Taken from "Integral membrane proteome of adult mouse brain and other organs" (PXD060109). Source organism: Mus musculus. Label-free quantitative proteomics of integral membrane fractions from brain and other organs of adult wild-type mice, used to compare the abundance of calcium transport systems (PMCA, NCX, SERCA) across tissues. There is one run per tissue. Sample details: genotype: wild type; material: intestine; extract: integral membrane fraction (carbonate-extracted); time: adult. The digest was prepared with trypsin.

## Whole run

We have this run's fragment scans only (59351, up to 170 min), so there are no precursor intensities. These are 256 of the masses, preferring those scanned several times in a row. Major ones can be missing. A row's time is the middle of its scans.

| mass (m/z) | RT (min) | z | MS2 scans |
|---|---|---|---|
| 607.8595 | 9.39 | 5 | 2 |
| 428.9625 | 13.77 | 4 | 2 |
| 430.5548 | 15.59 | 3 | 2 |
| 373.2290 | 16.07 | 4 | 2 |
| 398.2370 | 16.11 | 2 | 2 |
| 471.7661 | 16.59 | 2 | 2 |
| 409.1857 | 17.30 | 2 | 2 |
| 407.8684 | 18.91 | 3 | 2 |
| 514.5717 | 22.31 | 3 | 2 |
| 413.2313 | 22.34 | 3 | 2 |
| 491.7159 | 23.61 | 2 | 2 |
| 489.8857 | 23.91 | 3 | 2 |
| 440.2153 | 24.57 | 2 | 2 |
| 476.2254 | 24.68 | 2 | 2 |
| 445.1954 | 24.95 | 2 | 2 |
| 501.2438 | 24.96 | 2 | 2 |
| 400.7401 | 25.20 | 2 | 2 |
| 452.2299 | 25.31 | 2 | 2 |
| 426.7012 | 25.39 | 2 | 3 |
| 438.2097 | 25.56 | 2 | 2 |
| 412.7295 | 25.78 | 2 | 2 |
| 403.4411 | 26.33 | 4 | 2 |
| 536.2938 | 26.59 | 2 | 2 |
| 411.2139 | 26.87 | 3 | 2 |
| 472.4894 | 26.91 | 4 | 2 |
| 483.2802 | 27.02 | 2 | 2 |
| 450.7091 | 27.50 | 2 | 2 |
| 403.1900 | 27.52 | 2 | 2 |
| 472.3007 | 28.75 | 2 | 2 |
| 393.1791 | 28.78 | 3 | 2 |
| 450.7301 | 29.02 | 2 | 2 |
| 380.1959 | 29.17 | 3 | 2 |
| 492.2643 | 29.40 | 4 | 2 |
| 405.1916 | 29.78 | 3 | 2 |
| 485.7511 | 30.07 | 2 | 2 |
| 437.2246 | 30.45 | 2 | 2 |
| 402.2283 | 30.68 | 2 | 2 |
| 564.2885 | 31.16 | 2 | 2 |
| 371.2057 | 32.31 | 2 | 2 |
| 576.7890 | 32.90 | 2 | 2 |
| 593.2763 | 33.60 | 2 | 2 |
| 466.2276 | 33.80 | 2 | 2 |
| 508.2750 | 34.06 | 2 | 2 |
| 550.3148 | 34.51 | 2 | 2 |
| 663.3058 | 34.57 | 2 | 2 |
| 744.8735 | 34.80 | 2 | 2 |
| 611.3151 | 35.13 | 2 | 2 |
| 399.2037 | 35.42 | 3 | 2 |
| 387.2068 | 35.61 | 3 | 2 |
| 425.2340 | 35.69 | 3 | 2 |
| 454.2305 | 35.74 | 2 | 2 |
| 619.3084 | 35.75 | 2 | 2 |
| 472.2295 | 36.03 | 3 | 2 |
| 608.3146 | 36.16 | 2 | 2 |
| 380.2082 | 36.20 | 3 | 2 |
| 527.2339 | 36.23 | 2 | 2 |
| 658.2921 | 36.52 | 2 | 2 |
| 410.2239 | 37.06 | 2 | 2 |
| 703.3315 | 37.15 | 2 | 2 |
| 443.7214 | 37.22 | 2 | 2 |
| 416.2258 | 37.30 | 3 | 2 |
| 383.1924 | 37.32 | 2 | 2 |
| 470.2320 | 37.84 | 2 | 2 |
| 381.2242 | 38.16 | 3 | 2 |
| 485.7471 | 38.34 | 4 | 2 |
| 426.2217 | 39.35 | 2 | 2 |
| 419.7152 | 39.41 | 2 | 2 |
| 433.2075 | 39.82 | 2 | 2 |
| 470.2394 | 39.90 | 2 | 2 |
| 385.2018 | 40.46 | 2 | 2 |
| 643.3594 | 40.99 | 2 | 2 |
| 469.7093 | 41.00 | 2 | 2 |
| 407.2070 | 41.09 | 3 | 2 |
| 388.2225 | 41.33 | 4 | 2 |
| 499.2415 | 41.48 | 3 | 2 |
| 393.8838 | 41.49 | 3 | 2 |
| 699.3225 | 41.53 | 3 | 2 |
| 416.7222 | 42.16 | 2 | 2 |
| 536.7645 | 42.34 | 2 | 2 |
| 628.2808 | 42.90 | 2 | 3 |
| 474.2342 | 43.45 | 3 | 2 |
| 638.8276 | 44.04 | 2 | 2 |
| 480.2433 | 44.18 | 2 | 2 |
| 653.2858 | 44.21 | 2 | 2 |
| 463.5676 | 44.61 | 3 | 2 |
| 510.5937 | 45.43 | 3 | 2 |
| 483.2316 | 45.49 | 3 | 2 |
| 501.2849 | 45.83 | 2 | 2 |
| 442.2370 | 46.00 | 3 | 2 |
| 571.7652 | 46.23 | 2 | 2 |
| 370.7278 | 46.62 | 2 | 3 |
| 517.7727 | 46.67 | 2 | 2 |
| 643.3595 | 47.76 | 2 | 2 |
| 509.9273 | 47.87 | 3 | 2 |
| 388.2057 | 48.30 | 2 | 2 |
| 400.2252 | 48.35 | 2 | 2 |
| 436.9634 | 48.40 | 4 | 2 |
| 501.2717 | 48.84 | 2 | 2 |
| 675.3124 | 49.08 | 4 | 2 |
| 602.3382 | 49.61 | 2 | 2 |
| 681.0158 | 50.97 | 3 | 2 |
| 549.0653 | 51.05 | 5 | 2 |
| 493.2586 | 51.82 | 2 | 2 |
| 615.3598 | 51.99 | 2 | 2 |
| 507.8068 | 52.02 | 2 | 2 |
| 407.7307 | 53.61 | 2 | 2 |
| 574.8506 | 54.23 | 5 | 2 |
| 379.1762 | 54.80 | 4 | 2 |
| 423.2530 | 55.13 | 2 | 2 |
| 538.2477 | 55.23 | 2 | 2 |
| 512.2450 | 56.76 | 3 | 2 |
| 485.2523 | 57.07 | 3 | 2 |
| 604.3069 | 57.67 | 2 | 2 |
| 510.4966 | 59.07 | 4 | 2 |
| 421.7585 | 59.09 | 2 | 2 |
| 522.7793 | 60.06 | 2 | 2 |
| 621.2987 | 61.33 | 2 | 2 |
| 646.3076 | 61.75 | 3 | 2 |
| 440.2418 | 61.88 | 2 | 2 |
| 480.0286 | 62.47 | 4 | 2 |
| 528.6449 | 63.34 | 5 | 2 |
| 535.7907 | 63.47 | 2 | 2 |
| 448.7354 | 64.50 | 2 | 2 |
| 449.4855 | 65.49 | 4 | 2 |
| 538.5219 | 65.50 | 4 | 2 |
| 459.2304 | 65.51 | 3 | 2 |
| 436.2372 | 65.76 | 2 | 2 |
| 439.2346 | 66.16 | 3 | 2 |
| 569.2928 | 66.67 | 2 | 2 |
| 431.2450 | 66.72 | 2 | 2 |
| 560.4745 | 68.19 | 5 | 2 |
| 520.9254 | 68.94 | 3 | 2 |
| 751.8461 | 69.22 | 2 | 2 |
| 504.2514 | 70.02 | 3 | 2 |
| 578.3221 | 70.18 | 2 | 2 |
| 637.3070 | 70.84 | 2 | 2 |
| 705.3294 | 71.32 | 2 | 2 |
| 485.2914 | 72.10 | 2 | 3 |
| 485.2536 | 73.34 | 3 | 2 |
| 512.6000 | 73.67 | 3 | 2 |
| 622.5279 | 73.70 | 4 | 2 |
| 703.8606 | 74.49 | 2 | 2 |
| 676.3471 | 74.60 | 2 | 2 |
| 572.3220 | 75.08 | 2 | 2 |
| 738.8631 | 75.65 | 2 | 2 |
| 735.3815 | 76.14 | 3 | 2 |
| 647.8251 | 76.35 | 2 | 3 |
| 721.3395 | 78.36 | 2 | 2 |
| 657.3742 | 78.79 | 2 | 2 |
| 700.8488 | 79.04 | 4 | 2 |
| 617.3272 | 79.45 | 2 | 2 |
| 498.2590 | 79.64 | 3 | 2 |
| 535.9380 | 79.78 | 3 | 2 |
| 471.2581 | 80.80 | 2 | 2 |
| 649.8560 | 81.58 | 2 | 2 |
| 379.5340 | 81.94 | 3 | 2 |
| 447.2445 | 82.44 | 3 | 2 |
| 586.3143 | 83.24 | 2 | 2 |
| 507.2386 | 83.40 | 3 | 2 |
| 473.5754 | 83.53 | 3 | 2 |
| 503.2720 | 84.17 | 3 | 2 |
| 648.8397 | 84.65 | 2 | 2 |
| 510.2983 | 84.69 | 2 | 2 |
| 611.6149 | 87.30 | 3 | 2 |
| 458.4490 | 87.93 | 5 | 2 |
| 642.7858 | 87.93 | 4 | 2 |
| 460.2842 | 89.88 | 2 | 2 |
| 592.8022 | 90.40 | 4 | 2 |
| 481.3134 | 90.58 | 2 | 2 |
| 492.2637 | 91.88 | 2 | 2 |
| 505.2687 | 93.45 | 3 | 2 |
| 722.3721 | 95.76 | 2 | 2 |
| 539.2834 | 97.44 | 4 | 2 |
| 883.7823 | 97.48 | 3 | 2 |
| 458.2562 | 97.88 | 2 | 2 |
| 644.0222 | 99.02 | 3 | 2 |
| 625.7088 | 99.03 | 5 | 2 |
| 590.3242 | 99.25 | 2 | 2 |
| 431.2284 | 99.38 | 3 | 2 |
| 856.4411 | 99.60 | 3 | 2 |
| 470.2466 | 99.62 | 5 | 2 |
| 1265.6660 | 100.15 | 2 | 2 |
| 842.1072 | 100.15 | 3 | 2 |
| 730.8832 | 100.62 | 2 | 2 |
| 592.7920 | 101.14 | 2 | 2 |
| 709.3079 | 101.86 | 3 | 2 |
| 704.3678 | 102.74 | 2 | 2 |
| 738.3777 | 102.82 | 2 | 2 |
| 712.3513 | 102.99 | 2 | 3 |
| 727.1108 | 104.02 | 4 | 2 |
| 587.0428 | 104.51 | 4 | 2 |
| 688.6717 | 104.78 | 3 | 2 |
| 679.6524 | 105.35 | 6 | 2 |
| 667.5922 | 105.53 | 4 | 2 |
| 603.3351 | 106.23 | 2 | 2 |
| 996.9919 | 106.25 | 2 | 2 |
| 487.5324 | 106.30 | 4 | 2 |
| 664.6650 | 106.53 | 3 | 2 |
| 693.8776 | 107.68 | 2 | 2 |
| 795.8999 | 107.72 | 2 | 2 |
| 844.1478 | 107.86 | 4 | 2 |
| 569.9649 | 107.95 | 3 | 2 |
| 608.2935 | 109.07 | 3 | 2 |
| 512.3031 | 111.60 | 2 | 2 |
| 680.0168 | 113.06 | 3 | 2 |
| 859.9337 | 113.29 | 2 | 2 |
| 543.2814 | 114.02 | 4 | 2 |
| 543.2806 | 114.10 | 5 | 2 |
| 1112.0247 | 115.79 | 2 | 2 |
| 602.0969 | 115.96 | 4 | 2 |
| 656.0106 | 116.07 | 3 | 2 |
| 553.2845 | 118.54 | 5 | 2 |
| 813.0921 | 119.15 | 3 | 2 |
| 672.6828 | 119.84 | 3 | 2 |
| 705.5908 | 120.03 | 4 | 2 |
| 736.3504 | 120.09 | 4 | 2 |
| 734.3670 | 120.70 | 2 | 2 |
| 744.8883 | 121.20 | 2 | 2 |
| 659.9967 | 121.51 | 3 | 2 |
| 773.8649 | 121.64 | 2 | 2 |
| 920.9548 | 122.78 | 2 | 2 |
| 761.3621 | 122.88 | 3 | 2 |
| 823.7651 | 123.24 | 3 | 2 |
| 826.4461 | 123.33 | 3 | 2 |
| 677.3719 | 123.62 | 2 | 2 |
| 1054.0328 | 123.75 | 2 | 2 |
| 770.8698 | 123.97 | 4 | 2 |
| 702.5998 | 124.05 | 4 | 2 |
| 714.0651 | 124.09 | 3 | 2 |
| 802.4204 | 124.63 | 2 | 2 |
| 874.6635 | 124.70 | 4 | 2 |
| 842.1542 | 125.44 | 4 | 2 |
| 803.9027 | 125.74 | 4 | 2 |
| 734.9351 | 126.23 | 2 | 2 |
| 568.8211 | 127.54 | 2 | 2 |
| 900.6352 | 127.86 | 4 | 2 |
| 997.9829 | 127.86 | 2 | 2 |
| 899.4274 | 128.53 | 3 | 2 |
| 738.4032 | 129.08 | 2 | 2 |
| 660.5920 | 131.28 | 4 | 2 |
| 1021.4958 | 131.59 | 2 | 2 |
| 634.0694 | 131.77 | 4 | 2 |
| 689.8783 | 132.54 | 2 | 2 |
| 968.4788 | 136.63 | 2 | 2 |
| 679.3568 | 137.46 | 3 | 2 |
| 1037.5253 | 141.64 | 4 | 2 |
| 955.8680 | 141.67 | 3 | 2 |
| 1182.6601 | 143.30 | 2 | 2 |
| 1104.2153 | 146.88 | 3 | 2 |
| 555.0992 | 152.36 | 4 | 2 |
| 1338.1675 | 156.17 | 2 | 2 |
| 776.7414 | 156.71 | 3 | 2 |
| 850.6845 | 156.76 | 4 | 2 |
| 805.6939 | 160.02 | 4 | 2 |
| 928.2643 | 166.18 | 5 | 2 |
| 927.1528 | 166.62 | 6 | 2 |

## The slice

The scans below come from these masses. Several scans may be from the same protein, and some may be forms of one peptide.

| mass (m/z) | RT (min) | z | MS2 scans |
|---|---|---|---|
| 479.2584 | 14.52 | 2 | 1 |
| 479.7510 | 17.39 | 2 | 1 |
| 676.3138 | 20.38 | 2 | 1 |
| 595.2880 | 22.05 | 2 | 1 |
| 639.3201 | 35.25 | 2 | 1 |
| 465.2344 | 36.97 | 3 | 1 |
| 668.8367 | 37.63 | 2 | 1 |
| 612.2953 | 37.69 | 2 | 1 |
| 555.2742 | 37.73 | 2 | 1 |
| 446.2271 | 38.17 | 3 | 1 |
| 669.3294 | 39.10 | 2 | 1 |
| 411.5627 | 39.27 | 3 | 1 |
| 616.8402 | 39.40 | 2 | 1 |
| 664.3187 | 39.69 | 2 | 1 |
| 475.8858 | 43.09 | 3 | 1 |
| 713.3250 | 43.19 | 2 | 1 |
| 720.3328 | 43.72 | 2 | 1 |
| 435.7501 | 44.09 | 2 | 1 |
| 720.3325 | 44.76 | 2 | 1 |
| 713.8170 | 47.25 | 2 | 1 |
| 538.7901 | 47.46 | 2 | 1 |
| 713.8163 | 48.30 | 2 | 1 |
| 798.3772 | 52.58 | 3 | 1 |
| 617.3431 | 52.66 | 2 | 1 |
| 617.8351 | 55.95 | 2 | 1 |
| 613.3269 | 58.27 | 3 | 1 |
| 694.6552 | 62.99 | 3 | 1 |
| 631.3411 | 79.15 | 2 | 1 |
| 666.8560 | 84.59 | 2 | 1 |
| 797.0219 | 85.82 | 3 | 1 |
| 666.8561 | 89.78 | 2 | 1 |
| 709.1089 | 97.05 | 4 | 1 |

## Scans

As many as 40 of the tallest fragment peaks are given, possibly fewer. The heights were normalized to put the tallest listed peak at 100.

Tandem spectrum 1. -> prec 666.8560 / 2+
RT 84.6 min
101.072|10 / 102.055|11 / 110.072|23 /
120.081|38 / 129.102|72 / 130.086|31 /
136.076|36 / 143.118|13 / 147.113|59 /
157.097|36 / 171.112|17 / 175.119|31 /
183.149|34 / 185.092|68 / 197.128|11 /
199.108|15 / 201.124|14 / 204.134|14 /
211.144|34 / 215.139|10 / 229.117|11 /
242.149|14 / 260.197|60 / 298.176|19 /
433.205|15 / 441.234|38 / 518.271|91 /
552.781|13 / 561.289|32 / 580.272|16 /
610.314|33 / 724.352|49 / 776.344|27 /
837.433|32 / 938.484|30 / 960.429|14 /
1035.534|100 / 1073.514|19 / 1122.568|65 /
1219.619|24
Proposed sequence: unknown

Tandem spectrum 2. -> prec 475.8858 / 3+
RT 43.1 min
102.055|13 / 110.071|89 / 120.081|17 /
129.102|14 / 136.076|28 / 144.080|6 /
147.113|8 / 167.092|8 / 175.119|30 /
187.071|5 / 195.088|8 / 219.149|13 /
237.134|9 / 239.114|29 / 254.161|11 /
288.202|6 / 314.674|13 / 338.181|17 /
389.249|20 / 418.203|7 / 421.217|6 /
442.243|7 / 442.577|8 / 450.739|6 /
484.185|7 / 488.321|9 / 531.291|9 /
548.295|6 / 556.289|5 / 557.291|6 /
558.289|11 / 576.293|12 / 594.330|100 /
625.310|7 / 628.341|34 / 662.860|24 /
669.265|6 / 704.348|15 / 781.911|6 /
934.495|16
Proposed sequence: C(cam)PPEQGEPLNER
Match probability: 99%
Other candidates: none found
From: Sucrase-isomaltase, intestinal (Sis, F8VQM5)
Peak labels:
y1	175.119
y3	418.203
y4	531.291
y5	628.341
y5++	314.674
b4	484.185
b6	669.265
E immonium	102.055
Probably mixed in: THVTHHPRPEGYVTLR/4 at m/z 475.75, with b2 239.114, y2 288.202, b3 338.181, y3 389.249, y4 488.321, y8 934.495

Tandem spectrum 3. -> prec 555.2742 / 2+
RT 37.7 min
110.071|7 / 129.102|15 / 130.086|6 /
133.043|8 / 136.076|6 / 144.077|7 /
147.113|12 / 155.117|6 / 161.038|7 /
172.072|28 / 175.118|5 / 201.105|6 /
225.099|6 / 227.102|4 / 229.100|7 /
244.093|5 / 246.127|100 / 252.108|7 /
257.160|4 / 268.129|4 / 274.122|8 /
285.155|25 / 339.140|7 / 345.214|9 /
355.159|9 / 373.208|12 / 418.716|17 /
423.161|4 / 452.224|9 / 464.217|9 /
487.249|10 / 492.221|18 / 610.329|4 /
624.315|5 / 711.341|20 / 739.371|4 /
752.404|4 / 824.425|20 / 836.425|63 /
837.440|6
Proposed sequence: C(cam)IPEQHPTK
Match probability: 99%
Other candidates: none found
From: Sucrase-isomaltase, intestinal (Sis, F8VQM5)
Peak labels:
y1	147.113
y3	345.214
y5	610.329
y6	739.371
y7	836.425
y7++	418.716
b2	274.122
y1-H2O	129.102
y1-NH3	130.086
a1	133.043
a2	246.127
int(PE)	227.102
int(PEQ)	355.159
int(PEQH)	492.221
H immonium	110.071

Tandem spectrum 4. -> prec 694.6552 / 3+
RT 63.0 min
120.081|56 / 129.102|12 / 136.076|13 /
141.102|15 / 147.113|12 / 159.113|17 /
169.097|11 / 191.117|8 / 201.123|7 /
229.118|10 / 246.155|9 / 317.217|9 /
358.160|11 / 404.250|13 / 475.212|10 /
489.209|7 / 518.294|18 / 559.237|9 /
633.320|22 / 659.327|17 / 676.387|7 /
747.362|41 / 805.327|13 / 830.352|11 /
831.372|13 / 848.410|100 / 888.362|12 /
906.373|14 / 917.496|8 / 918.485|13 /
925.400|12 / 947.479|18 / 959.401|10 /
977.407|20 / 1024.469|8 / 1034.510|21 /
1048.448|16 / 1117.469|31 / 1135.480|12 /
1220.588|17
Proposed sequence: FADNHGYTAASVTNDNSGLK
Match probability: 99%
Other candidates: none found
From: Sucrase-isomaltase, intestinal (Sis, F8VQM5)
Peak labels:
y1	147.113
y3	317.217
y3++	159.113
y4	404.250
y5	518.294
y6	633.320
y7	747.362
y8	848.410
y9	947.479
y10	1034.510
b7	805.327
b8	906.373
b9	977.407
b9++	489.209
b10	1048.448
b11	1135.480
y1-H2O	129.102
b8-H2O	888.362
b9-H2O	959.401
b11-H2O	1117.469
b11-H2O++	559.237
a2	191.117
int(VT)	201.123
F immonium	120.081
Y immonium	136.076

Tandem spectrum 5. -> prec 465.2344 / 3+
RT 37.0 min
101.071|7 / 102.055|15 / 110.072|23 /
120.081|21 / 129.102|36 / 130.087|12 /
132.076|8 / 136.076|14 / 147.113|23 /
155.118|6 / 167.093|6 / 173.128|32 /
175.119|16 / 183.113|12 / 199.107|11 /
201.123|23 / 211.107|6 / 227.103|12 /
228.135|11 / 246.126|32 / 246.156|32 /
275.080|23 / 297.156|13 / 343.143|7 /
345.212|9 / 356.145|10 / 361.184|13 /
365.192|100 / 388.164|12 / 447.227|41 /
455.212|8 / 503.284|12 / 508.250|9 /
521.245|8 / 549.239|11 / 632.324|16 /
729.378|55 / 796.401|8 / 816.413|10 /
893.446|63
Proposed sequence: INC(cam)IPEQH(cam)PTK
Match probability: 65%
Other candidates: INC(cam)IPE(cam)QHPTK (prob. 5%)
Localization is not certain.
From: Sucrase-isomaltase, intestinal (Sis, F8VQM5), if the peptide is right
Peak labels under the best match:
y1	147.113
y3	345.212
y6	796.401
y7	893.446
y7++	447.227
b2	228.135
b3	388.164
y1-H2O	129.102
y1-NH3	130.087
b2-NH3	211.107
int(QH(cam)PT)	521.245
int(PEQH(cam))	549.239
Q immonium	101.071
E immonium	102.055
H immonium	110.072

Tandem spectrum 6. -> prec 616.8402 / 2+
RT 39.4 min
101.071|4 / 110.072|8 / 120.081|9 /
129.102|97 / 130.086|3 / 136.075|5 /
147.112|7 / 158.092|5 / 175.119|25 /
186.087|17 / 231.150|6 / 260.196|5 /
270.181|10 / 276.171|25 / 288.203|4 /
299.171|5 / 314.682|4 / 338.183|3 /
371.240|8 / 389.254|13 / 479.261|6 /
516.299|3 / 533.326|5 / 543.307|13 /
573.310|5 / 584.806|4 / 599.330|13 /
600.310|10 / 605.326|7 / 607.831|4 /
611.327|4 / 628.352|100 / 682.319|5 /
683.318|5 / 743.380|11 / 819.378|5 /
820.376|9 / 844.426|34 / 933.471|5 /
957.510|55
Proposed sequence: FKLTDPNNKR
Match probability: 99%
Other candidates: none found
From: Sucrase-isomaltase, intestinal (Sis, F8VQM5)
Peak labels:
y1	175.119
y5	628.352
y5++	314.682
y6	743.380
y7	844.426
y8	957.510
y8++	479.261
y9++	543.307
b2	276.171
b3	389.254
b5	605.326
y1-NH3	158.092
y5-NH3	611.327
b3-H2O	371.240
p-H2O++	607.831
F immonium	120.081

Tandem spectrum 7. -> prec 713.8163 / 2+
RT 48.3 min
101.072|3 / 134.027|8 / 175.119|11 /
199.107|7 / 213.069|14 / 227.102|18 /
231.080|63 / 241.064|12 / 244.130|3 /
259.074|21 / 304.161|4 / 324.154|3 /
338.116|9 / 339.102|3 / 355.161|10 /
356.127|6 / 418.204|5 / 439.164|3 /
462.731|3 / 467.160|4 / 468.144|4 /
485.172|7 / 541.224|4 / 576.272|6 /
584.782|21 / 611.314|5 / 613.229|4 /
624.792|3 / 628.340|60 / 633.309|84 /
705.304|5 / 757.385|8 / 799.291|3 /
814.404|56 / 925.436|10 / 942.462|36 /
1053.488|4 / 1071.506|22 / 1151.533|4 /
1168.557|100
Proposed sequence: not identified

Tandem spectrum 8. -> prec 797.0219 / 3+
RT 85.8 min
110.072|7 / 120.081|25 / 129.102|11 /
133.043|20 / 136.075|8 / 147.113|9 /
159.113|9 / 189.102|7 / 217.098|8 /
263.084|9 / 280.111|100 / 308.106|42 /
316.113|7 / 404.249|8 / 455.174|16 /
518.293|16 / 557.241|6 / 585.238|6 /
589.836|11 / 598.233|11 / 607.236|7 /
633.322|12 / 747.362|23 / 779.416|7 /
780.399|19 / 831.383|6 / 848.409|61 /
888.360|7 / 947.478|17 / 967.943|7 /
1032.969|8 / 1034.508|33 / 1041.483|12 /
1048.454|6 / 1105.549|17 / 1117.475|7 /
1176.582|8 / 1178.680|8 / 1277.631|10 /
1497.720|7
Compared with scan 4, the neutral mass is about 307.10 Da heavier. The peaks in common include that scan's y3++, y4, y5, y6, y7, y8, y9 and y10.
Proposed sequence: C(cam)FFADNHGYTAASVTNDNSGLK
Match probability: 99%
Other candidates: none found
From: Sucrase-isomaltase, intestinal (Sis, F8VQM5)
Peak labels:
y1	147.113
y3++	159.113
y4	404.249
y5	518.293
y6	633.322
y7	747.362
y8	848.409
y9	947.478
y10	1034.508
y11	1105.549
y12	1176.582
y13	1277.631
y15	1497.720
y19++	967.943
y20++	1041.483
b2	308.106
b3	455.174
b10++	607.236
y1-H2O	129.102
y8-NH3	831.383
y20-NH3++	1032.969
b10-H2O++	598.233
a1	133.043
a2	280.111
H immonium	110.072
F immonium	120.081
Y immonium	136.075

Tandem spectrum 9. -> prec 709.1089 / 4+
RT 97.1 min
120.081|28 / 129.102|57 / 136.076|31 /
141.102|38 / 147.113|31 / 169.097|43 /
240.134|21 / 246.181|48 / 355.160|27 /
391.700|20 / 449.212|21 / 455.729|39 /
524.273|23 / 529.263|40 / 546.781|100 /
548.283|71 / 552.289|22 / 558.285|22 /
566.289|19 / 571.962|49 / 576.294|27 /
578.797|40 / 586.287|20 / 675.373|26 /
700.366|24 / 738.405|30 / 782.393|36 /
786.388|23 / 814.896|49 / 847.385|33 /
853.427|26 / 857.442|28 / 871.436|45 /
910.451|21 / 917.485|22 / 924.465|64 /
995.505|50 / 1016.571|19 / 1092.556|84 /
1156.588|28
Proposed sequence: RYEVPHQFVKDGN(deam)GIPAADTLYDVK
Match probability: 90%
Other candidates: none found
From: Sucrase-isomaltase, intestinal (Sis, F8VQM5)
Peak labels:
y1	147.113
y2	246.181
y4	524.273
y6	738.405
y7	853.427
y8	924.465
y9	995.505
y10	1092.556
y10++	546.781
b3	449.212
b4	548.283
b6	782.393
b6++	391.700
b7	910.451
b7++	455.729
b8++	529.263
b9	1156.588
b9++	578.797
b11++	700.366
b13++	786.388
b14++	814.896
b15++	871.436
y1-H2O	129.102
int(PA-CO)	141.102
int(PA)	169.097
int(PAA)	240.134
int(PAAD)	355.160
F immonium	120.081
Y immonium	136.076

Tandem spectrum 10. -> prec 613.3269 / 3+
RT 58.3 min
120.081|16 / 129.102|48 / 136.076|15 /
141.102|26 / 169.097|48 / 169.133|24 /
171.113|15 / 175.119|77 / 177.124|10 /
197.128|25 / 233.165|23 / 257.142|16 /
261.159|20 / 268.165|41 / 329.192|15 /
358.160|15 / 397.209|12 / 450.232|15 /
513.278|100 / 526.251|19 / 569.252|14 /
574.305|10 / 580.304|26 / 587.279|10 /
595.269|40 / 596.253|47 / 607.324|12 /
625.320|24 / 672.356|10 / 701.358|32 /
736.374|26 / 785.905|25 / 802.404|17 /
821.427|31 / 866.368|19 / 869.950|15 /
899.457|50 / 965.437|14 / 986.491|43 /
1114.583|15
Proposed sequence: VPAVEEVKSPTSTPSPGR
Match probability: 99%
Other candidates: none found
From: Sucrase-isomaltase, intestinal (Sis, F8VQM5)
Peak labels:
y1	175.119
y3	329.192
y5	513.278
y5++	257.142
y7	701.358
y8	802.404
y9	899.457
y9++	450.232
y10	986.491
y11	1114.583
y12++	607.324
y14++	736.374
y15++	785.905
y16++	821.427
y17++	869.950
y17+++	580.304
b2	197.128
b3	268.165
b6	625.320
a2	169.133
int(PA-CO)	141.102
int(PA)	169.097
int(AV)	171.113
int(VEE)	358.160
int(PAVE)	397.209
int(PAVEE)	526.251

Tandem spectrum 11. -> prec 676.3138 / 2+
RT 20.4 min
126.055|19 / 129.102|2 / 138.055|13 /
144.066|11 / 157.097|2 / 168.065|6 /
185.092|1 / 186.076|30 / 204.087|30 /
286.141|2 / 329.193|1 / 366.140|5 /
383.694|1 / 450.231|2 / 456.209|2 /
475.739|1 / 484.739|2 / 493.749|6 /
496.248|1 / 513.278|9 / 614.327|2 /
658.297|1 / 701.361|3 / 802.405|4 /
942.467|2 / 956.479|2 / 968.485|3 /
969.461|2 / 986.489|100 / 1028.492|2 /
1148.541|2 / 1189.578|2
Proposed sequence: SPTSTPSPGR + O-linked sugar of composition HexNAc1Hex1 (+365.132 Da) (site open)
Match probability: 90%
Other candidates: none found
From: Sucrase-isomaltase, intestinal (Sis, F8VQM5)
Peak labels:
y3	329.193
y5	513.278
y6	614.327
y7	701.361
y8	802.405
y9++	450.231
b2	185.092
b3	286.141
b7	658.297
y5-NH3	496.248
b5-H2O	456.209
a2	157.097
oxonium HexNAc fragment	138.055
oxonium HexNAc fragment	144.066
oxonium HexNAc-2H2O	168.065
oxonium HexNAc-H2O	186.076
oxonium HexNAc	204.087
oxonium HexHexNAc	366.140
Y0++	493.749
Y0	986.489
Y1	1189.578

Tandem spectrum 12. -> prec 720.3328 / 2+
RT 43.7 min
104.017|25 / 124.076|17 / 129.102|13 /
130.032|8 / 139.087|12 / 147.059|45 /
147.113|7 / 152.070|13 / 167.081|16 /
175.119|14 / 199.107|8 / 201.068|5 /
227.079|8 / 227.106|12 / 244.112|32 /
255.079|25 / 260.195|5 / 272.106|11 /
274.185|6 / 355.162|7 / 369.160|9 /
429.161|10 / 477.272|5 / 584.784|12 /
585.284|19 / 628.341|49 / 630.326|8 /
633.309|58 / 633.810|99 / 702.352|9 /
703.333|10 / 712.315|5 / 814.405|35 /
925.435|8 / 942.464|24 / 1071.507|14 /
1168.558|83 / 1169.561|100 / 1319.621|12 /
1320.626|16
Proposed sequence: C(pam)PPEQGEPLNER
Match probability: 90%
Other candidates: none found
From: Sucrase-isomaltase, intestinal (Sis, F8VQM5)
Peak labels:
y1	175.119
y5	628.341
y7	814.405
y8	942.464
y9	1071.507
y10	1168.558
y10++	584.784
y11++	633.309
b2	272.106
b3	369.160
y8-NH3	925.435
a1	147.059
a2	244.112
int(PEQ)	355.162
y10 M+1	1169.561

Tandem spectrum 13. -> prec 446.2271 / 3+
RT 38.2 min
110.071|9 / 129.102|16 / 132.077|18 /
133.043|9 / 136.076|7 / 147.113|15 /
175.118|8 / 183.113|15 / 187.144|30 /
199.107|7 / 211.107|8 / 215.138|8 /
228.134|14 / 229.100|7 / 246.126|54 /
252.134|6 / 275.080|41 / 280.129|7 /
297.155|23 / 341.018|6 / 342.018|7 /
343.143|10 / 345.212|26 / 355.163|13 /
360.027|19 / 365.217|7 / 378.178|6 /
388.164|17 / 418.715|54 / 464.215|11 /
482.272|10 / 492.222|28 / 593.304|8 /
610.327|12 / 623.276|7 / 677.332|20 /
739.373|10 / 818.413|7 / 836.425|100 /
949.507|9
Compared with scan 3, the neutral mass is about 227.13 Da heavier. Recurring here: scan 3's y1, y3, y5, y6, y7 and y7++.
Proposed sequence: INC(cam)IPEQHPTK
Match probability: 99%
Other candidates: none found
From: Sucrase-isomaltase, intestinal (Sis, F8VQM5)
Peak labels:
y1	147.113
y3	345.212
y4	482.272
y5	610.327
y6	739.373
y7	836.425
y7++	418.715
y8	949.507
b2	228.134
b3	388.164
y1-H2O	129.102
y5-NH3	593.304
y5-NH3++	297.155
y7-H2O	818.413
b2-NH3	211.107
int(PT)	199.107
int(NC(cam))	275.080
int(PEQ)	355.163
int(PEQH)	492.222
H immonium	110.071
C(cam) immonium	133.043

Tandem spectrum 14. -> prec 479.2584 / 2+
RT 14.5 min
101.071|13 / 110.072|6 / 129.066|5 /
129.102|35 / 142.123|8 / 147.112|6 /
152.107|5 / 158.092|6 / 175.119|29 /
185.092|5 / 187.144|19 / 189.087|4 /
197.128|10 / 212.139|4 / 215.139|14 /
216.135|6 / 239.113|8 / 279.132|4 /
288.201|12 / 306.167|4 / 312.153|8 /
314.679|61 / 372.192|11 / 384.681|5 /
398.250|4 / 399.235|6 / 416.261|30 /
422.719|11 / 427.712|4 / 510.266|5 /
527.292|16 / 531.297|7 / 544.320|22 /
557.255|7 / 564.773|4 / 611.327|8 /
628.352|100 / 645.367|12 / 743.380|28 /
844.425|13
Relative to scan 6, the neutral mass is about 275.16 Da lighter. Shared peaks include that scan's y1, y5, y5++, y6 and y7.
Proposed sequence: LTDPNNKR
Match probability: 90%
Other candidates: none found
From: Sucrase-isomaltase, intestinal (Sis, F8VQM5)
Peak labels:
y1	175.119
y4	531.297
y5	628.352
y5++	314.679
y6	743.380
y6++	372.192
y7	844.425
y7++	422.719
b2	215.139
y1-NH3	158.092
y5-NH3	611.327
y5-NH3++	306.167
b2-H2O	197.128
b3-H2O	312.153
a2	187.144

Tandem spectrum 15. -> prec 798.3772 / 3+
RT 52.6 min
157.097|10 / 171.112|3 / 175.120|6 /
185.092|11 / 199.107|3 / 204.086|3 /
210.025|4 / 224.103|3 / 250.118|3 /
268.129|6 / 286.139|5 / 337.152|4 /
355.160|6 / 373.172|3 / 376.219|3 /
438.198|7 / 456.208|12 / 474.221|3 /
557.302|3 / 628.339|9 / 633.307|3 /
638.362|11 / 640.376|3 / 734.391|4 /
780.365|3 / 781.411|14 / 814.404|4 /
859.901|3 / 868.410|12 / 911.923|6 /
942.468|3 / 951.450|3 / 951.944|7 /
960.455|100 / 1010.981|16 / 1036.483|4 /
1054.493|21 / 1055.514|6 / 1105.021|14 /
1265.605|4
Compared with scan 12, the neutral mass is about 953.46 Da heavier. Shared peaks include that scan's y1, y5, y7, y8 and y11++.
Proposed sequence: SPTSTPSPGRC(cam)PPEQGEPLNER
Match probability: 99%
Other candidates: none found
From: Sucrase-isomaltase, intestinal (Sis, F8VQM5)
Peak labels:
y1	175.120
y5	628.339
y7	814.404
y8	942.468
y11	1265.605
y11++	633.307
y15++	868.410
y16++	911.923
y17++	960.455
y18++	1010.981
y19++	1054.493
y20++	1105.021
b2	185.092
b3	286.139
b4	373.172
b5	474.221
y15-NH3++	859.901
y17-NH3++	951.944
b3-H2O	268.129
b4-H2O	355.160
b5-H2O	456.208
b10-NH3	951.450
b20-H2O++	1036.483
a2	157.097
int(PT-CO)	171.112
int(PT)	199.107

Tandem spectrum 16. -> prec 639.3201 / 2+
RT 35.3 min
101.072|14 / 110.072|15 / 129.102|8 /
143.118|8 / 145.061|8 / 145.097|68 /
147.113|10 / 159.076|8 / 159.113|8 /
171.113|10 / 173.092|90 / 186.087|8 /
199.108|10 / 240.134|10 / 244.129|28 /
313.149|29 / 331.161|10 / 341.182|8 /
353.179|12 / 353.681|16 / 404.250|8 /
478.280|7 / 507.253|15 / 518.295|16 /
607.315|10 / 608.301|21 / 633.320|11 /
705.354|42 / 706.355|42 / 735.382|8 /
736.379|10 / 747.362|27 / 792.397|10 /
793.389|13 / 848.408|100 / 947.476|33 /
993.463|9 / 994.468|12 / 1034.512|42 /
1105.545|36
Relative to scan 4, the neutral mass is about 804.32 Da lighter. The peaks in common include that scan's y1, y4, y5, y6, y7, y8, y9 and y10. Moved by the same mass: scan 4's b9 to 173.092 (b2 here), b10 to 244.129 (b3 here), b11 to 331.161 (b4 here).
Proposed sequence: TAASVTNDNSGLK
Match probability: 99%
Other candidates: none found
From: Sucrase-isomaltase, intestinal (Sis, F8VQM5)
Peak labels:
y1	147.113
y4	404.250
y5	518.295
y6	633.320
y7	747.362
y8	848.408
y9	947.476
y10	1034.512
y11	1105.545
b2	173.092
b3	244.129
b4	331.161
y1-H2O	129.102
b4-H2O	313.149
a2	145.097
int(GL-CO)	143.118
int(SG)	145.061
int(AS)	159.076
int(GL)	171.113

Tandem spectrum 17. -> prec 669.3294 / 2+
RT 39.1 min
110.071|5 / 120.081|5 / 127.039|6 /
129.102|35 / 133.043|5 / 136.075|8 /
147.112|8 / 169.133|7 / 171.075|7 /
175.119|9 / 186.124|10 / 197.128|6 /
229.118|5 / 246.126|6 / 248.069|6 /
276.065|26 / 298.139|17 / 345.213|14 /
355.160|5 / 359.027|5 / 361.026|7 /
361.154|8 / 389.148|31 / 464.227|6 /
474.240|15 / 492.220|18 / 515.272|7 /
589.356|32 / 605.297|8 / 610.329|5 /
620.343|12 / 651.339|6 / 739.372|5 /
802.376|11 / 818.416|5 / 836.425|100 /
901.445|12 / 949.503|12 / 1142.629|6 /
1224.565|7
Relative to scan 13, the neutral mass is about 0.98 Da heavier. The peaks in common include scan 13's y1, y3, y5, y6, y7 and y8. Shifted by that mass: scan 13's b2 to 229.118, b3 to 389.148.
Proposed sequence: IN(deam)C(cam)IPEQHPTK
Match probability: 99%
Other candidates: none found
From: Sucrase-isomaltase, intestinal (Sis, F8VQM5)
Peak labels:
y1	147.112
y3	345.213
y5	610.329
y6	739.372
y7	836.425
y8	949.503
y10	1224.565
b2	229.118
b3	389.148
y1-H2O	129.102
y7-H2O	818.416
a3	361.154
int(N(deam)C(cam)-CO)	248.069
int(N(deam)C(cam))	276.065
int(PEQ)	355.160
int(QHPT)	464.227
int(PEQH)	492.220
H immonium	110.071
C(cam) immonium	133.043

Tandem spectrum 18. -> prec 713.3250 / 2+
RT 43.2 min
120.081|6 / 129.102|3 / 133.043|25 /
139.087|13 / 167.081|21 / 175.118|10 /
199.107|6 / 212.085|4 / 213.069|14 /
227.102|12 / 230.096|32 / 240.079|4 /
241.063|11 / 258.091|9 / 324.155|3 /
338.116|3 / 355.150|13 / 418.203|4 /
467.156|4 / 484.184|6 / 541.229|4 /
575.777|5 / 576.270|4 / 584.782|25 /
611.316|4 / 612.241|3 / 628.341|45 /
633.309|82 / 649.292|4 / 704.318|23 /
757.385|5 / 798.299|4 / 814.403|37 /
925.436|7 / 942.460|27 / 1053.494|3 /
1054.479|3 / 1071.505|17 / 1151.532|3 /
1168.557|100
The same neutral mass as scan 2, in a different charge state and at about the same time. The peaks in common include that scan's b4, y1, y3 and y5.
Proposed sequence: C(cam)PPEQGEPLNER
Match probability: 99%
Other candidates: none found
From: Sucrase-isomaltase, intestinal (Sis, F8VQM5)
Peak labels:
y1	175.118
y3	418.203
y5	628.341
y6	757.385
y7	814.403
y8	942.460
y9	1071.505
y10	1168.557
y10++	584.782
y11++	633.309
b2	258.091
b4	484.184
b5	612.241
b7	798.299
y5-NH3	611.316
y8-NH3	925.436
y9-H2O	1053.494
y9-NH3	1054.479
y10-NH3	1151.532
y10-H2O++	575.777
y10-NH3++	576.270
b2-H2O	240.079
a1	133.043
a2	230.096
p-H2O++	704.318
int(PE-CO)	199.107
int(PE)	227.102
int(PPE)	324.155

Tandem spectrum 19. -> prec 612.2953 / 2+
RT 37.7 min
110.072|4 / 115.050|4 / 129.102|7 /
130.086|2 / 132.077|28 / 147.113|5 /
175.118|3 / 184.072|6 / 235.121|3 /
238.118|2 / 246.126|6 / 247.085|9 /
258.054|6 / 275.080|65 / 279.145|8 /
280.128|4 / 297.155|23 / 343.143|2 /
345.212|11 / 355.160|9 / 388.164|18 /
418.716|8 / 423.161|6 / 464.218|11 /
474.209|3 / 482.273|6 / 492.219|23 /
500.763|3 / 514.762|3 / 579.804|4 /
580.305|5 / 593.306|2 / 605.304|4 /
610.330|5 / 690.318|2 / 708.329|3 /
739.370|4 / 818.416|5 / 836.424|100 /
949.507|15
Relative to scan 13, the neutral mass is about 113.08 Da lighter. Shared peaks include that scan's y1, y3, y4, y5, y6, y7, y7++ and y8. Shifted by that mass: that scan's b3 to 275.080 (b2 here).
Proposed sequence: NC(cam)IPEQHPTK
Match probability: 99%
Other candidates: none found
From: Sucrase-isomaltase, intestinal (Sis, F8VQM5)
Peak labels:
y1	147.113
y3	345.212
y4	482.273
y5	610.330
y6	739.370
y7	836.424
y7++	418.716
y8	949.507
b2	275.080
b3	388.164
y1-H2O	129.102
y1-NH3	130.086
y5-NH3	593.306
y5-NH3++	297.155
y7-H2O	818.416
b2-NH3	258.054
a2	247.085
int(HP)	235.121
int(PEQ)	355.160
int(PEQH)	492.219
int(PEQHPT)	690.318
H immonium	110.072

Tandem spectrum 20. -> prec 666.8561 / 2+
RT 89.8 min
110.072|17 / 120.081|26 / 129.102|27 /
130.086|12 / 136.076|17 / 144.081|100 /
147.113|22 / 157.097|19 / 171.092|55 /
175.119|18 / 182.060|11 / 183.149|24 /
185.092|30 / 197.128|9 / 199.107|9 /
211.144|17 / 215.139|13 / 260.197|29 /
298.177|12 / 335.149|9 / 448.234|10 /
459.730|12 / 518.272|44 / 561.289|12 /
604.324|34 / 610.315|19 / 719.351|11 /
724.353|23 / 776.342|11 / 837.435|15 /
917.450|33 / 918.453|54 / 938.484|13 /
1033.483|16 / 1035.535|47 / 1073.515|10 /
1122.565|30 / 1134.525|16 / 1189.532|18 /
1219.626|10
Proposed sequence: no peptide assigned

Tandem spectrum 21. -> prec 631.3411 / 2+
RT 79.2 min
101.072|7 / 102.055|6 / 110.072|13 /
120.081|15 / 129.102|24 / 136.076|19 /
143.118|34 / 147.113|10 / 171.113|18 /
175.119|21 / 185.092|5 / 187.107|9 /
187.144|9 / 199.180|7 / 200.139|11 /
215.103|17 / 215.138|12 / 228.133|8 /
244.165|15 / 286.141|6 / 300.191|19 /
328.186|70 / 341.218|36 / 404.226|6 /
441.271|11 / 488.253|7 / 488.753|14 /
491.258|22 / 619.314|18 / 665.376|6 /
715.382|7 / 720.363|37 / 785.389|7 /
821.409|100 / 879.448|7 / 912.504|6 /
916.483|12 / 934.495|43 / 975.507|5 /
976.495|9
Proposed sequence: (fo)-SVLLTTQSQTR
Match probability: 70%
Other candidates: S(fo)VLLTTQSQTR (prob. 15%)
Localization is not certain.
From: Sucrase-isomaltase, intestinal (Sis, F8VQM5)
Peak labels under the best match:
y1	175.119
y3	404.226
y4	491.258
y5	619.314
y6	720.363
y7	821.409
y8	934.495
b2	215.103
b3	328.186
b4	441.271
y8-H2O	916.483
a2	187.107
a3	300.191
int(LT-CO)	187.144
int(LT)	215.138
Q immonium	101.072

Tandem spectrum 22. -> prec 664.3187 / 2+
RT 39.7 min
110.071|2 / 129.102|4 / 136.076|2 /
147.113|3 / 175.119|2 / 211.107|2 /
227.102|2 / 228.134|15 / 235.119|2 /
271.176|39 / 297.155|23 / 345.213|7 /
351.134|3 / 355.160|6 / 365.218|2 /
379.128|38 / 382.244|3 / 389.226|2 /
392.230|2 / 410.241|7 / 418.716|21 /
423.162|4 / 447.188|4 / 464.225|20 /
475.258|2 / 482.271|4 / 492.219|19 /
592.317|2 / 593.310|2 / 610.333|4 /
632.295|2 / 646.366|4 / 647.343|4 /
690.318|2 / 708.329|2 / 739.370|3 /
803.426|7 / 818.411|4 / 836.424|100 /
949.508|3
Relative to scan 13, the neutral mass is about 9.04 Da lighter. Recurring here: that scan's y1, y3, y4, y5, y6, y7, y7++ and y8. Shifted by that mass: scan 13's b3 to 379.128.
Proposed sequence: INC(triox)IPEQHPTK
Match probability: 90%
Other candidates: none found
From: Sucrase-isomaltase, intestinal (Sis, F8VQM5)
Peak labels:
y1	147.113
y3	345.213
y4	482.271
y5	610.333
y6	739.370
y7	836.424
y7++	418.716
y8	949.508
y8++	475.258
b2	228.134
b3	379.128
y1-H2O	129.102
y5-H2O	592.317
y5-NH3++	297.155
y7-H2O	818.411
b2-NH3	211.107
a3	351.134
int(PE)	227.102
int(HP)	235.119
int(PEQ)	355.160
int(QHPT)	464.225
int(PEQH)	492.219
int(PEQHPT)	690.318
H immonium	110.071

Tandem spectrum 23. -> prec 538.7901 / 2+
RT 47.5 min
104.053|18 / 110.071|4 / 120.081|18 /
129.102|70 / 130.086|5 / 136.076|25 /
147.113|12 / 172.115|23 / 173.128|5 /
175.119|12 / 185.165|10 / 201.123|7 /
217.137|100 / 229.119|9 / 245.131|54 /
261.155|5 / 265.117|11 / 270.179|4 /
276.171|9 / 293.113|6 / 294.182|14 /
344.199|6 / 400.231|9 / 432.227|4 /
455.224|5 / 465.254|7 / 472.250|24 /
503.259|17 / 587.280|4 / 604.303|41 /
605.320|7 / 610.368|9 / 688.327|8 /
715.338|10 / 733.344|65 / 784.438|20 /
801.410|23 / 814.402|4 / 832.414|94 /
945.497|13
Against scan 6, the neutral mass is about 156.10 Da lighter. Shared peaks include scan 6's b2 and b5. Shifted by that mass, divided by the ion's charge: scan 6's y5 to 472.250 (y4 here), y6 to 587.280 (y5 here), y7 to 688.327 (y6 here), y8 to 801.410 (y7 here), y9++ to 465.254 (y8++ here).
Proposed sequence: FKLTDPNNK
Match probability: 99%
Other candidates: none found
From: Sucrase-isomaltase, intestinal (Sis, F8VQM5)
Peak labels:
y1	147.113
y2	261.155
y4	472.250
y5	587.280
y6	688.327
y7	801.410
y8++	465.254
b2	276.171
b5	605.320
y1-H2O	129.102
y1-NH3	130.086
y4-NH3	455.224
F immonium	120.081

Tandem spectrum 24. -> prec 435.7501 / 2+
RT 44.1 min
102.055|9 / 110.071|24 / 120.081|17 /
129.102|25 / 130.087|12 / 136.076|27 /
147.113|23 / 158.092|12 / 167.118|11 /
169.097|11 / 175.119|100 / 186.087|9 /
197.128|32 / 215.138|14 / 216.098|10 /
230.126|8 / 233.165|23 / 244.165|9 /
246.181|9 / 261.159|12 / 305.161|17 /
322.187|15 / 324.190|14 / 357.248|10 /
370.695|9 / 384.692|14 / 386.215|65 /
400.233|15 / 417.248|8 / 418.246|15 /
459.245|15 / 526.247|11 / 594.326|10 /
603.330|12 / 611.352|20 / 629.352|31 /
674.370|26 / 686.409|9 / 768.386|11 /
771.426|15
Relative to scan 10, this peptide measures about 967.47 Da lighter. Shared peaks include scan 10's b2. Moved by the same mass, divided by the ion's charge: scan 10's y11 to 147.113 (y1 here), y17++ to 386.215 (y7++ here).
Proposed sequence: VPAVEEVK
Match probability: 99%
Other candidates: none found
From: Sucrase-isomaltase, intestinal (Sis, F8VQM5)
Peak labels:
y1	147.113
y2	246.181
y5	603.330
y6	674.370
y7	771.426
y7++	386.215
b2	197.128
y1-H2O	129.102
y1-NH3	130.087
int(PAVEE)	526.247
E immonium	102.055

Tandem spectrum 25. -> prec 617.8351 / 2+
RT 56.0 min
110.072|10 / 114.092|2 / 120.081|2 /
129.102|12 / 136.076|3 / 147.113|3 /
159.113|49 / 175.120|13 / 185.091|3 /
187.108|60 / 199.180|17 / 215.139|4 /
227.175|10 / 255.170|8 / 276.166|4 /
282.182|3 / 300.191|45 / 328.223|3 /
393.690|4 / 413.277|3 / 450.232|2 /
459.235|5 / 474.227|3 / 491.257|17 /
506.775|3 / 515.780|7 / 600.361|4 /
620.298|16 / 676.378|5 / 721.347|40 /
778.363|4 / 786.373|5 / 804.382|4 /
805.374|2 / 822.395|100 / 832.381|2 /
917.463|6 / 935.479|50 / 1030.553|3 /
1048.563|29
Proposed sequence: SVLLTTQ(deam)SQTR
Match probability: 99%
Other candidates: none found
From: Sucrase-isomaltase, intestinal (Sis, F8VQM5)
Peak labels:
y1	175.120
y2	276.166
y4	491.257
y5	620.298
y6	721.347
y7	822.395
y8	935.479
y9	1048.563
b2	187.108
b3	300.191
b4	413.277
y4-NH3	474.227
y7-H2O	804.382
y7-NH3	805.374
y8-H2O	917.463
y8-H2O++	459.235
y9-H2O	1030.553
y9-H2O++	515.780
b3-H2O	282.182
a2	159.113
int(LL-CO)	199.180
int(LT)	215.139
int(LL)	227.175
int(LLT)	328.223

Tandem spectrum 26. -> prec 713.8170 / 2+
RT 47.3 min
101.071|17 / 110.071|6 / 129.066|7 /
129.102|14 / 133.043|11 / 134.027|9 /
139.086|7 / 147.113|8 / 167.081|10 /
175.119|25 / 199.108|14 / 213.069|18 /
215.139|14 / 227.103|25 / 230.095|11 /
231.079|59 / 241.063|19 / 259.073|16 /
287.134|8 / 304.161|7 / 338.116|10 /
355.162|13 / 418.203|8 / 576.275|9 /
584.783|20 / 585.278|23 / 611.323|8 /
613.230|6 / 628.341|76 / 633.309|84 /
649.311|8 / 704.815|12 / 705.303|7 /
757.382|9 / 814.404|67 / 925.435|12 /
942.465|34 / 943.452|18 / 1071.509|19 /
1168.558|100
Proposed sequence: unassigned

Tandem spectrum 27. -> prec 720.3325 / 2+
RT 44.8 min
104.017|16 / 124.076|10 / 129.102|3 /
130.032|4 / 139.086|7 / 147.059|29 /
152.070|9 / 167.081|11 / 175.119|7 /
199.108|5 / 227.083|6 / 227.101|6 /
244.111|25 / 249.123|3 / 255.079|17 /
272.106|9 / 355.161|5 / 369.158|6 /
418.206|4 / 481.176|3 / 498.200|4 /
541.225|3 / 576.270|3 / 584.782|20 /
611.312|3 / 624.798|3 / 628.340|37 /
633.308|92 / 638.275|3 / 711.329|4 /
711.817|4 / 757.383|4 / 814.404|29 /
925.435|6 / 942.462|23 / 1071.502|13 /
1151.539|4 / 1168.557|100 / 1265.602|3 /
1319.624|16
Same precursor as scan 12. Shared peaks include that scan's y1, y5, y7, y8, y9, y10, y10++ and y11++.
Proposed sequence: C(pam)PPEQGEPLNER
Match probability: 90%
Other candidates: none found
From: Sucrase-isomaltase, intestinal (Sis, F8VQM5)
Peak labels:
y1	175.119
y3	418.206
y5	628.340
y6	757.383
y7	814.404
y8	942.462
y9	1071.502
y10	1168.557
y10++	584.782
y11	1265.602
y11++	633.308
b2	272.106
b3	369.158
b4	498.200
y5-NH3	611.312
y8-NH3	925.435
y10-NH3	1151.539
y10-NH3++	576.270
y11-NH3++	624.798
a1	147.059
a2	244.111
p-H2O++	711.329
p-NH3++	711.817
int(PE-CO)	199.108
int(PE)	227.101
int(PEQ)	355.161
int(PEQGE)	541.225
int(PPEQGE)	638.275

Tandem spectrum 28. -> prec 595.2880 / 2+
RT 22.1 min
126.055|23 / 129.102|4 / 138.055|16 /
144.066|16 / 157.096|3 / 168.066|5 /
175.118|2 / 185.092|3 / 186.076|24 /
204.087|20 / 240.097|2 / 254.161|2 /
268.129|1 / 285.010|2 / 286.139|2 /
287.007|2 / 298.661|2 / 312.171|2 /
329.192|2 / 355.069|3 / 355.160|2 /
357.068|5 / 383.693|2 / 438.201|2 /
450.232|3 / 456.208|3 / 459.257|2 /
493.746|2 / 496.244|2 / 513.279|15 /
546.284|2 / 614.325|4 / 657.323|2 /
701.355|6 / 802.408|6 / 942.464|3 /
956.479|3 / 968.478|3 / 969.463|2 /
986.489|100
Proposed sequence: SPTSTPSPGR, carrying O-linked sugar of composition HexNAc1 (+203.079 Da) at an undetermined site
Match probability: 90%
Other candidates: none found
From: Sucrase-isomaltase, intestinal (Sis, F8VQM5)
Peak labels:
y1	175.118
y3	329.192
y5	513.279
y6	614.325
y7	701.355
y8	802.408
y9++	450.232
b2	185.092
b3	286.139
y3-NH3	312.171
y5-NH3	496.244
y6-H2O++	298.661
b3-H2O	268.129
b4-H2O	355.160
b5-H2O	456.208
a2	157.096
oxonium HexNAc fragment	138.055
oxonium HexNAc fragment	144.066
oxonium HexNAc-2H2O	168.066
oxonium HexNAc-H2O	186.076
oxonium HexNAc	204.087
Y0++	493.746
Y0	986.489

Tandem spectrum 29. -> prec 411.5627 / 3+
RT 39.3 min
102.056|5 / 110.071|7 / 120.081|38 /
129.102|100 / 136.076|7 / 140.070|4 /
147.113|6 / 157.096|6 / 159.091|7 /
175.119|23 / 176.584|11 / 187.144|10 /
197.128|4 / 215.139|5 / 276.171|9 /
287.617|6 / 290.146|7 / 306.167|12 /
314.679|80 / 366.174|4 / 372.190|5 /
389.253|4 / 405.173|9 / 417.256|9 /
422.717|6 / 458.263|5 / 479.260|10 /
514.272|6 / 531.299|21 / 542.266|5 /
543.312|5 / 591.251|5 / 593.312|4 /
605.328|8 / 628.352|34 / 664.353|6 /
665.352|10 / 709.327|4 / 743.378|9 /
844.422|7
Same neutral mass as scan 6, at another charge and at about the same time. The peaks in common include scan 6's b5, y1, y5, y5++, y6, y7, y8++ and y9++.
Proposed sequence: FKLTDPNNKR
Match probability: 99%
Other candidates: none found
From: Sucrase-isomaltase, intestinal (Sis, F8VQM5)
Peak labels:
y1	175.119
y3	417.256
y4	531.299
y5	628.352
y5++	314.679
y6	743.378
y6++	372.190
y7	844.422
y7++	422.717
y8++	479.260
y9++	543.312
b2	276.171
b3	389.253
b5	605.328
y4-NH3	514.272
y5-NH3++	306.167
int(LT-CO)	187.144
int(LT-H2O)	197.128
int(LT)	215.139
int(KLTD)	458.263
F immonium	120.081

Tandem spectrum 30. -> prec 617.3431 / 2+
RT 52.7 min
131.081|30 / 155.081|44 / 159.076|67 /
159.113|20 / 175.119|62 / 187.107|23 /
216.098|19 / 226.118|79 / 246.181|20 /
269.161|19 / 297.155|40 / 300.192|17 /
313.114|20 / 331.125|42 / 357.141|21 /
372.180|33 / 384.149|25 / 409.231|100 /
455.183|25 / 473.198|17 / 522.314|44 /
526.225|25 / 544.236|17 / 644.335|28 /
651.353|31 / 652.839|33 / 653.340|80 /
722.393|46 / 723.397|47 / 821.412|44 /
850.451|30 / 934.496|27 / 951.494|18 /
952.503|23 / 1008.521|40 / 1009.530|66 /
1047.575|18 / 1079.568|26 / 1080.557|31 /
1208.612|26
Against scan 25, the neutral mass is about 0.98 Da lighter. Recurring here: scan 25's b2, b3 and y1. Moved by the same mass: scan 25's y7 to 821.412, y8 to 934.496, y9 to 1047.575.
Proposed sequence: SVLLTTQSQTR
Match probability: 90%
Other candidates: none found
From: Sucrase-isomaltase, intestinal (Sis, F8VQM5)
Peak labels:
y1	175.119
y7	821.412
y8	934.496
y9	1047.575
b2	187.107
b3	300.192
a2	159.113

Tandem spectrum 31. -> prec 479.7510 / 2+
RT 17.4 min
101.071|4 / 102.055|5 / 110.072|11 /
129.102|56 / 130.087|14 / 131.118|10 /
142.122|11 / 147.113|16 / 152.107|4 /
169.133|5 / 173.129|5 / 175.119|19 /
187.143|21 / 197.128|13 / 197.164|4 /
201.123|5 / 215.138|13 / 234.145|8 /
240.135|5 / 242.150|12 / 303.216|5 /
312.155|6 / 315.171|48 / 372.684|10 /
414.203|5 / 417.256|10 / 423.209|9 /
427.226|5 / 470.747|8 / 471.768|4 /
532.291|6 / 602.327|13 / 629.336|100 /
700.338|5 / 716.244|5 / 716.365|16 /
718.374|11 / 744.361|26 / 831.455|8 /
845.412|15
Relative to scan 14, this peptide measures about 0.99 Da heavier. Shared peaks include scan 14's b2 and y1. Moved by the same mass, divided by the ion's charge: that scan's y4 to 532.291, y5 to 629.336, y5++ to 315.171, y6 to 744.361, y6++ to 372.684.
Proposed sequence: LTDPN(deam)NKR
Match probability: 95%
Other candidates: none found
From: Sucrase-isomaltase, intestinal (Sis, F8VQM5)
Peak labels:
y1	175.119
y2	303.216
y3	417.256
y4	532.291
y5	629.336
y5++	315.171
y6	744.361
y6++	372.684
y7	845.412
y7++	423.209
b2	215.138
y7-H2O++	414.203
b2-H2O	197.128
b3-H2O	312.155
a2	187.143
p-H2O++	470.747

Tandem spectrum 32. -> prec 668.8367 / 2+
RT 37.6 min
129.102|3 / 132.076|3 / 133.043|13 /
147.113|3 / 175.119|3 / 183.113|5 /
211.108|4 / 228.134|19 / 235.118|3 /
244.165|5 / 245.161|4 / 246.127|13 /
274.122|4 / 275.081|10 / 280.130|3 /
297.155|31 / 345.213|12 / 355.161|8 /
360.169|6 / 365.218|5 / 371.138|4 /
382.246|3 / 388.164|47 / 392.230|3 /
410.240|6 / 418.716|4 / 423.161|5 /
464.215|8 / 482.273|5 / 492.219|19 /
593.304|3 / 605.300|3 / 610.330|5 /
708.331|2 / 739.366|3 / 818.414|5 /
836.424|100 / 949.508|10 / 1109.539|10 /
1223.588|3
Same neutral mass as scan 13, in a different charge state. Shared peaks include scan 13's y1, y3, y4, y5, y6, y7, y7++ and y8.
Proposed sequence: INC(cam)IPEQHPTK
Match probability: 99%
Other candidates: none found
From: Sucrase-isomaltase, intestinal (Sis, F8VQM5)
Peak labels:
y1	147.113
y3	345.213
y4	482.273
y5	610.330
y6	739.366
y7	836.424
y7++	418.716
y8	949.508
y9	1109.539
y10	1223.588
b2	228.134
b3	388.164
y1-H2O	129.102
y5-NH3	593.304
y5-NH3++	297.155
y7-H2O	818.414
b2-NH3	211.108
b3-NH3	371.138
a3	360.169
int(HP)	235.118
int(C(cam)I-CO)	246.127
int(C(cam)I)	274.122
int(NC(cam))	275.081
int(PEQ)	355.161
int(PEQH)	492.219
C(cam) immonium	133.043

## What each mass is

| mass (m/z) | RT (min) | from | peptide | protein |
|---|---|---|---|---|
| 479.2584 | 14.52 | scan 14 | LTDPNNKR | Sis |
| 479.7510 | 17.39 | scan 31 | LTDPN(deam)NKR | Sis |
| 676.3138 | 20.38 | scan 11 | SPTSTPSPGR with O-linked sugar of composition HexNAc1Hex1 (+365.132 Da); the site is not settled | Sis |
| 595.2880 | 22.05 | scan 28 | SPTSTPSPGR with O-linked sugar of composition HexNAc1 (+203.079 Da); the site is not settled | Sis |
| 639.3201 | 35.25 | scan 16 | TAASVTNDNSGLK | Sis |
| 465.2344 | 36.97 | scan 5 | INC(cam)IPEQH(cam)PTK (uncertain) | Sis, if the peptide is right |
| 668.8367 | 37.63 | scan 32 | INC(cam)IPEQHPTK | Sis |
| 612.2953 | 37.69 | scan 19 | NC(cam)IPEQHPTK | Sis |
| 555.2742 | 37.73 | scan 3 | C(cam)IPEQHPTK | Sis |
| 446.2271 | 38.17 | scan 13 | INC(cam)IPEQHPTK | Sis |
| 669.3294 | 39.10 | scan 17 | IN(deam)C(cam)IPEQHPTK | Sis |
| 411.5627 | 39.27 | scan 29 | FKLTDPNNKR | Sis |
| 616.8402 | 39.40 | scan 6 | FKLTDPNNKR | Sis |
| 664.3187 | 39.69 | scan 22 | INC(triox)IPEQHPTK | Sis |
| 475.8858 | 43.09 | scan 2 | C(cam)PPEQGEPLNER | Sis |
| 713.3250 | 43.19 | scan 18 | C(cam)PPEQGEPLNER | Sis |
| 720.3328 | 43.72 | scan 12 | C(pam)PPEQGEPLNER | Sis |
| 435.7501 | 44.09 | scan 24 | VPAVEEVK | Sis |
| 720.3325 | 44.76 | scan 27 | C(pam)PPEQGEPLNER | Sis |
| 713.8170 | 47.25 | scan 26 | unknown | - |
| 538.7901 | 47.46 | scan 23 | FKLTDPNNK | Sis |
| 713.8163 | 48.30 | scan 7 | unknown | - |
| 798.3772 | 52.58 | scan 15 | SPTSTPSPGRC(cam)PPEQGEPLNER | Sis |
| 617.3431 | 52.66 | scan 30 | SVLLTTQSQTR | Sis |
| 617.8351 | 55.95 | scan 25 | SVLLTTQ(deam)SQTR | Sis |
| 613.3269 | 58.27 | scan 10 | VPAVEEVKSPTSTPSPGR | Sis |
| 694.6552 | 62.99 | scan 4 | FADNHGYTAASVTNDNSGLK | Sis |
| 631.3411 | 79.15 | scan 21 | (fo)-SVLLTTQSQTR (site uncertain) | Sis |
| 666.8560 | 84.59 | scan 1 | unknown | - |
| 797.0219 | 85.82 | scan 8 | C(cam)FFADNHGYTAASVTNDNSGLK | Sis |
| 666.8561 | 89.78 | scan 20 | unknown | - |
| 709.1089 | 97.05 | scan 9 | RYEVPHQFVKDGN(deam)GIPAADTLYDVK | Sis |

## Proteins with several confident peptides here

- Scans 2, 3, 4, 6, 8, 9, 10, 11, 12, 13, 14, 15, 16, 17, 18, 19, 21, 22, 23, 24, 25, 27, 28, 29, 30, 31 and 32: 16 peptides of Sucrase-isomaltase, intestinal (Sis, F8VQM5). These scans cover residues 35-75, 96-117, 135-145 and 150-183 of its 1818 residues. Scan 5 may belong here too.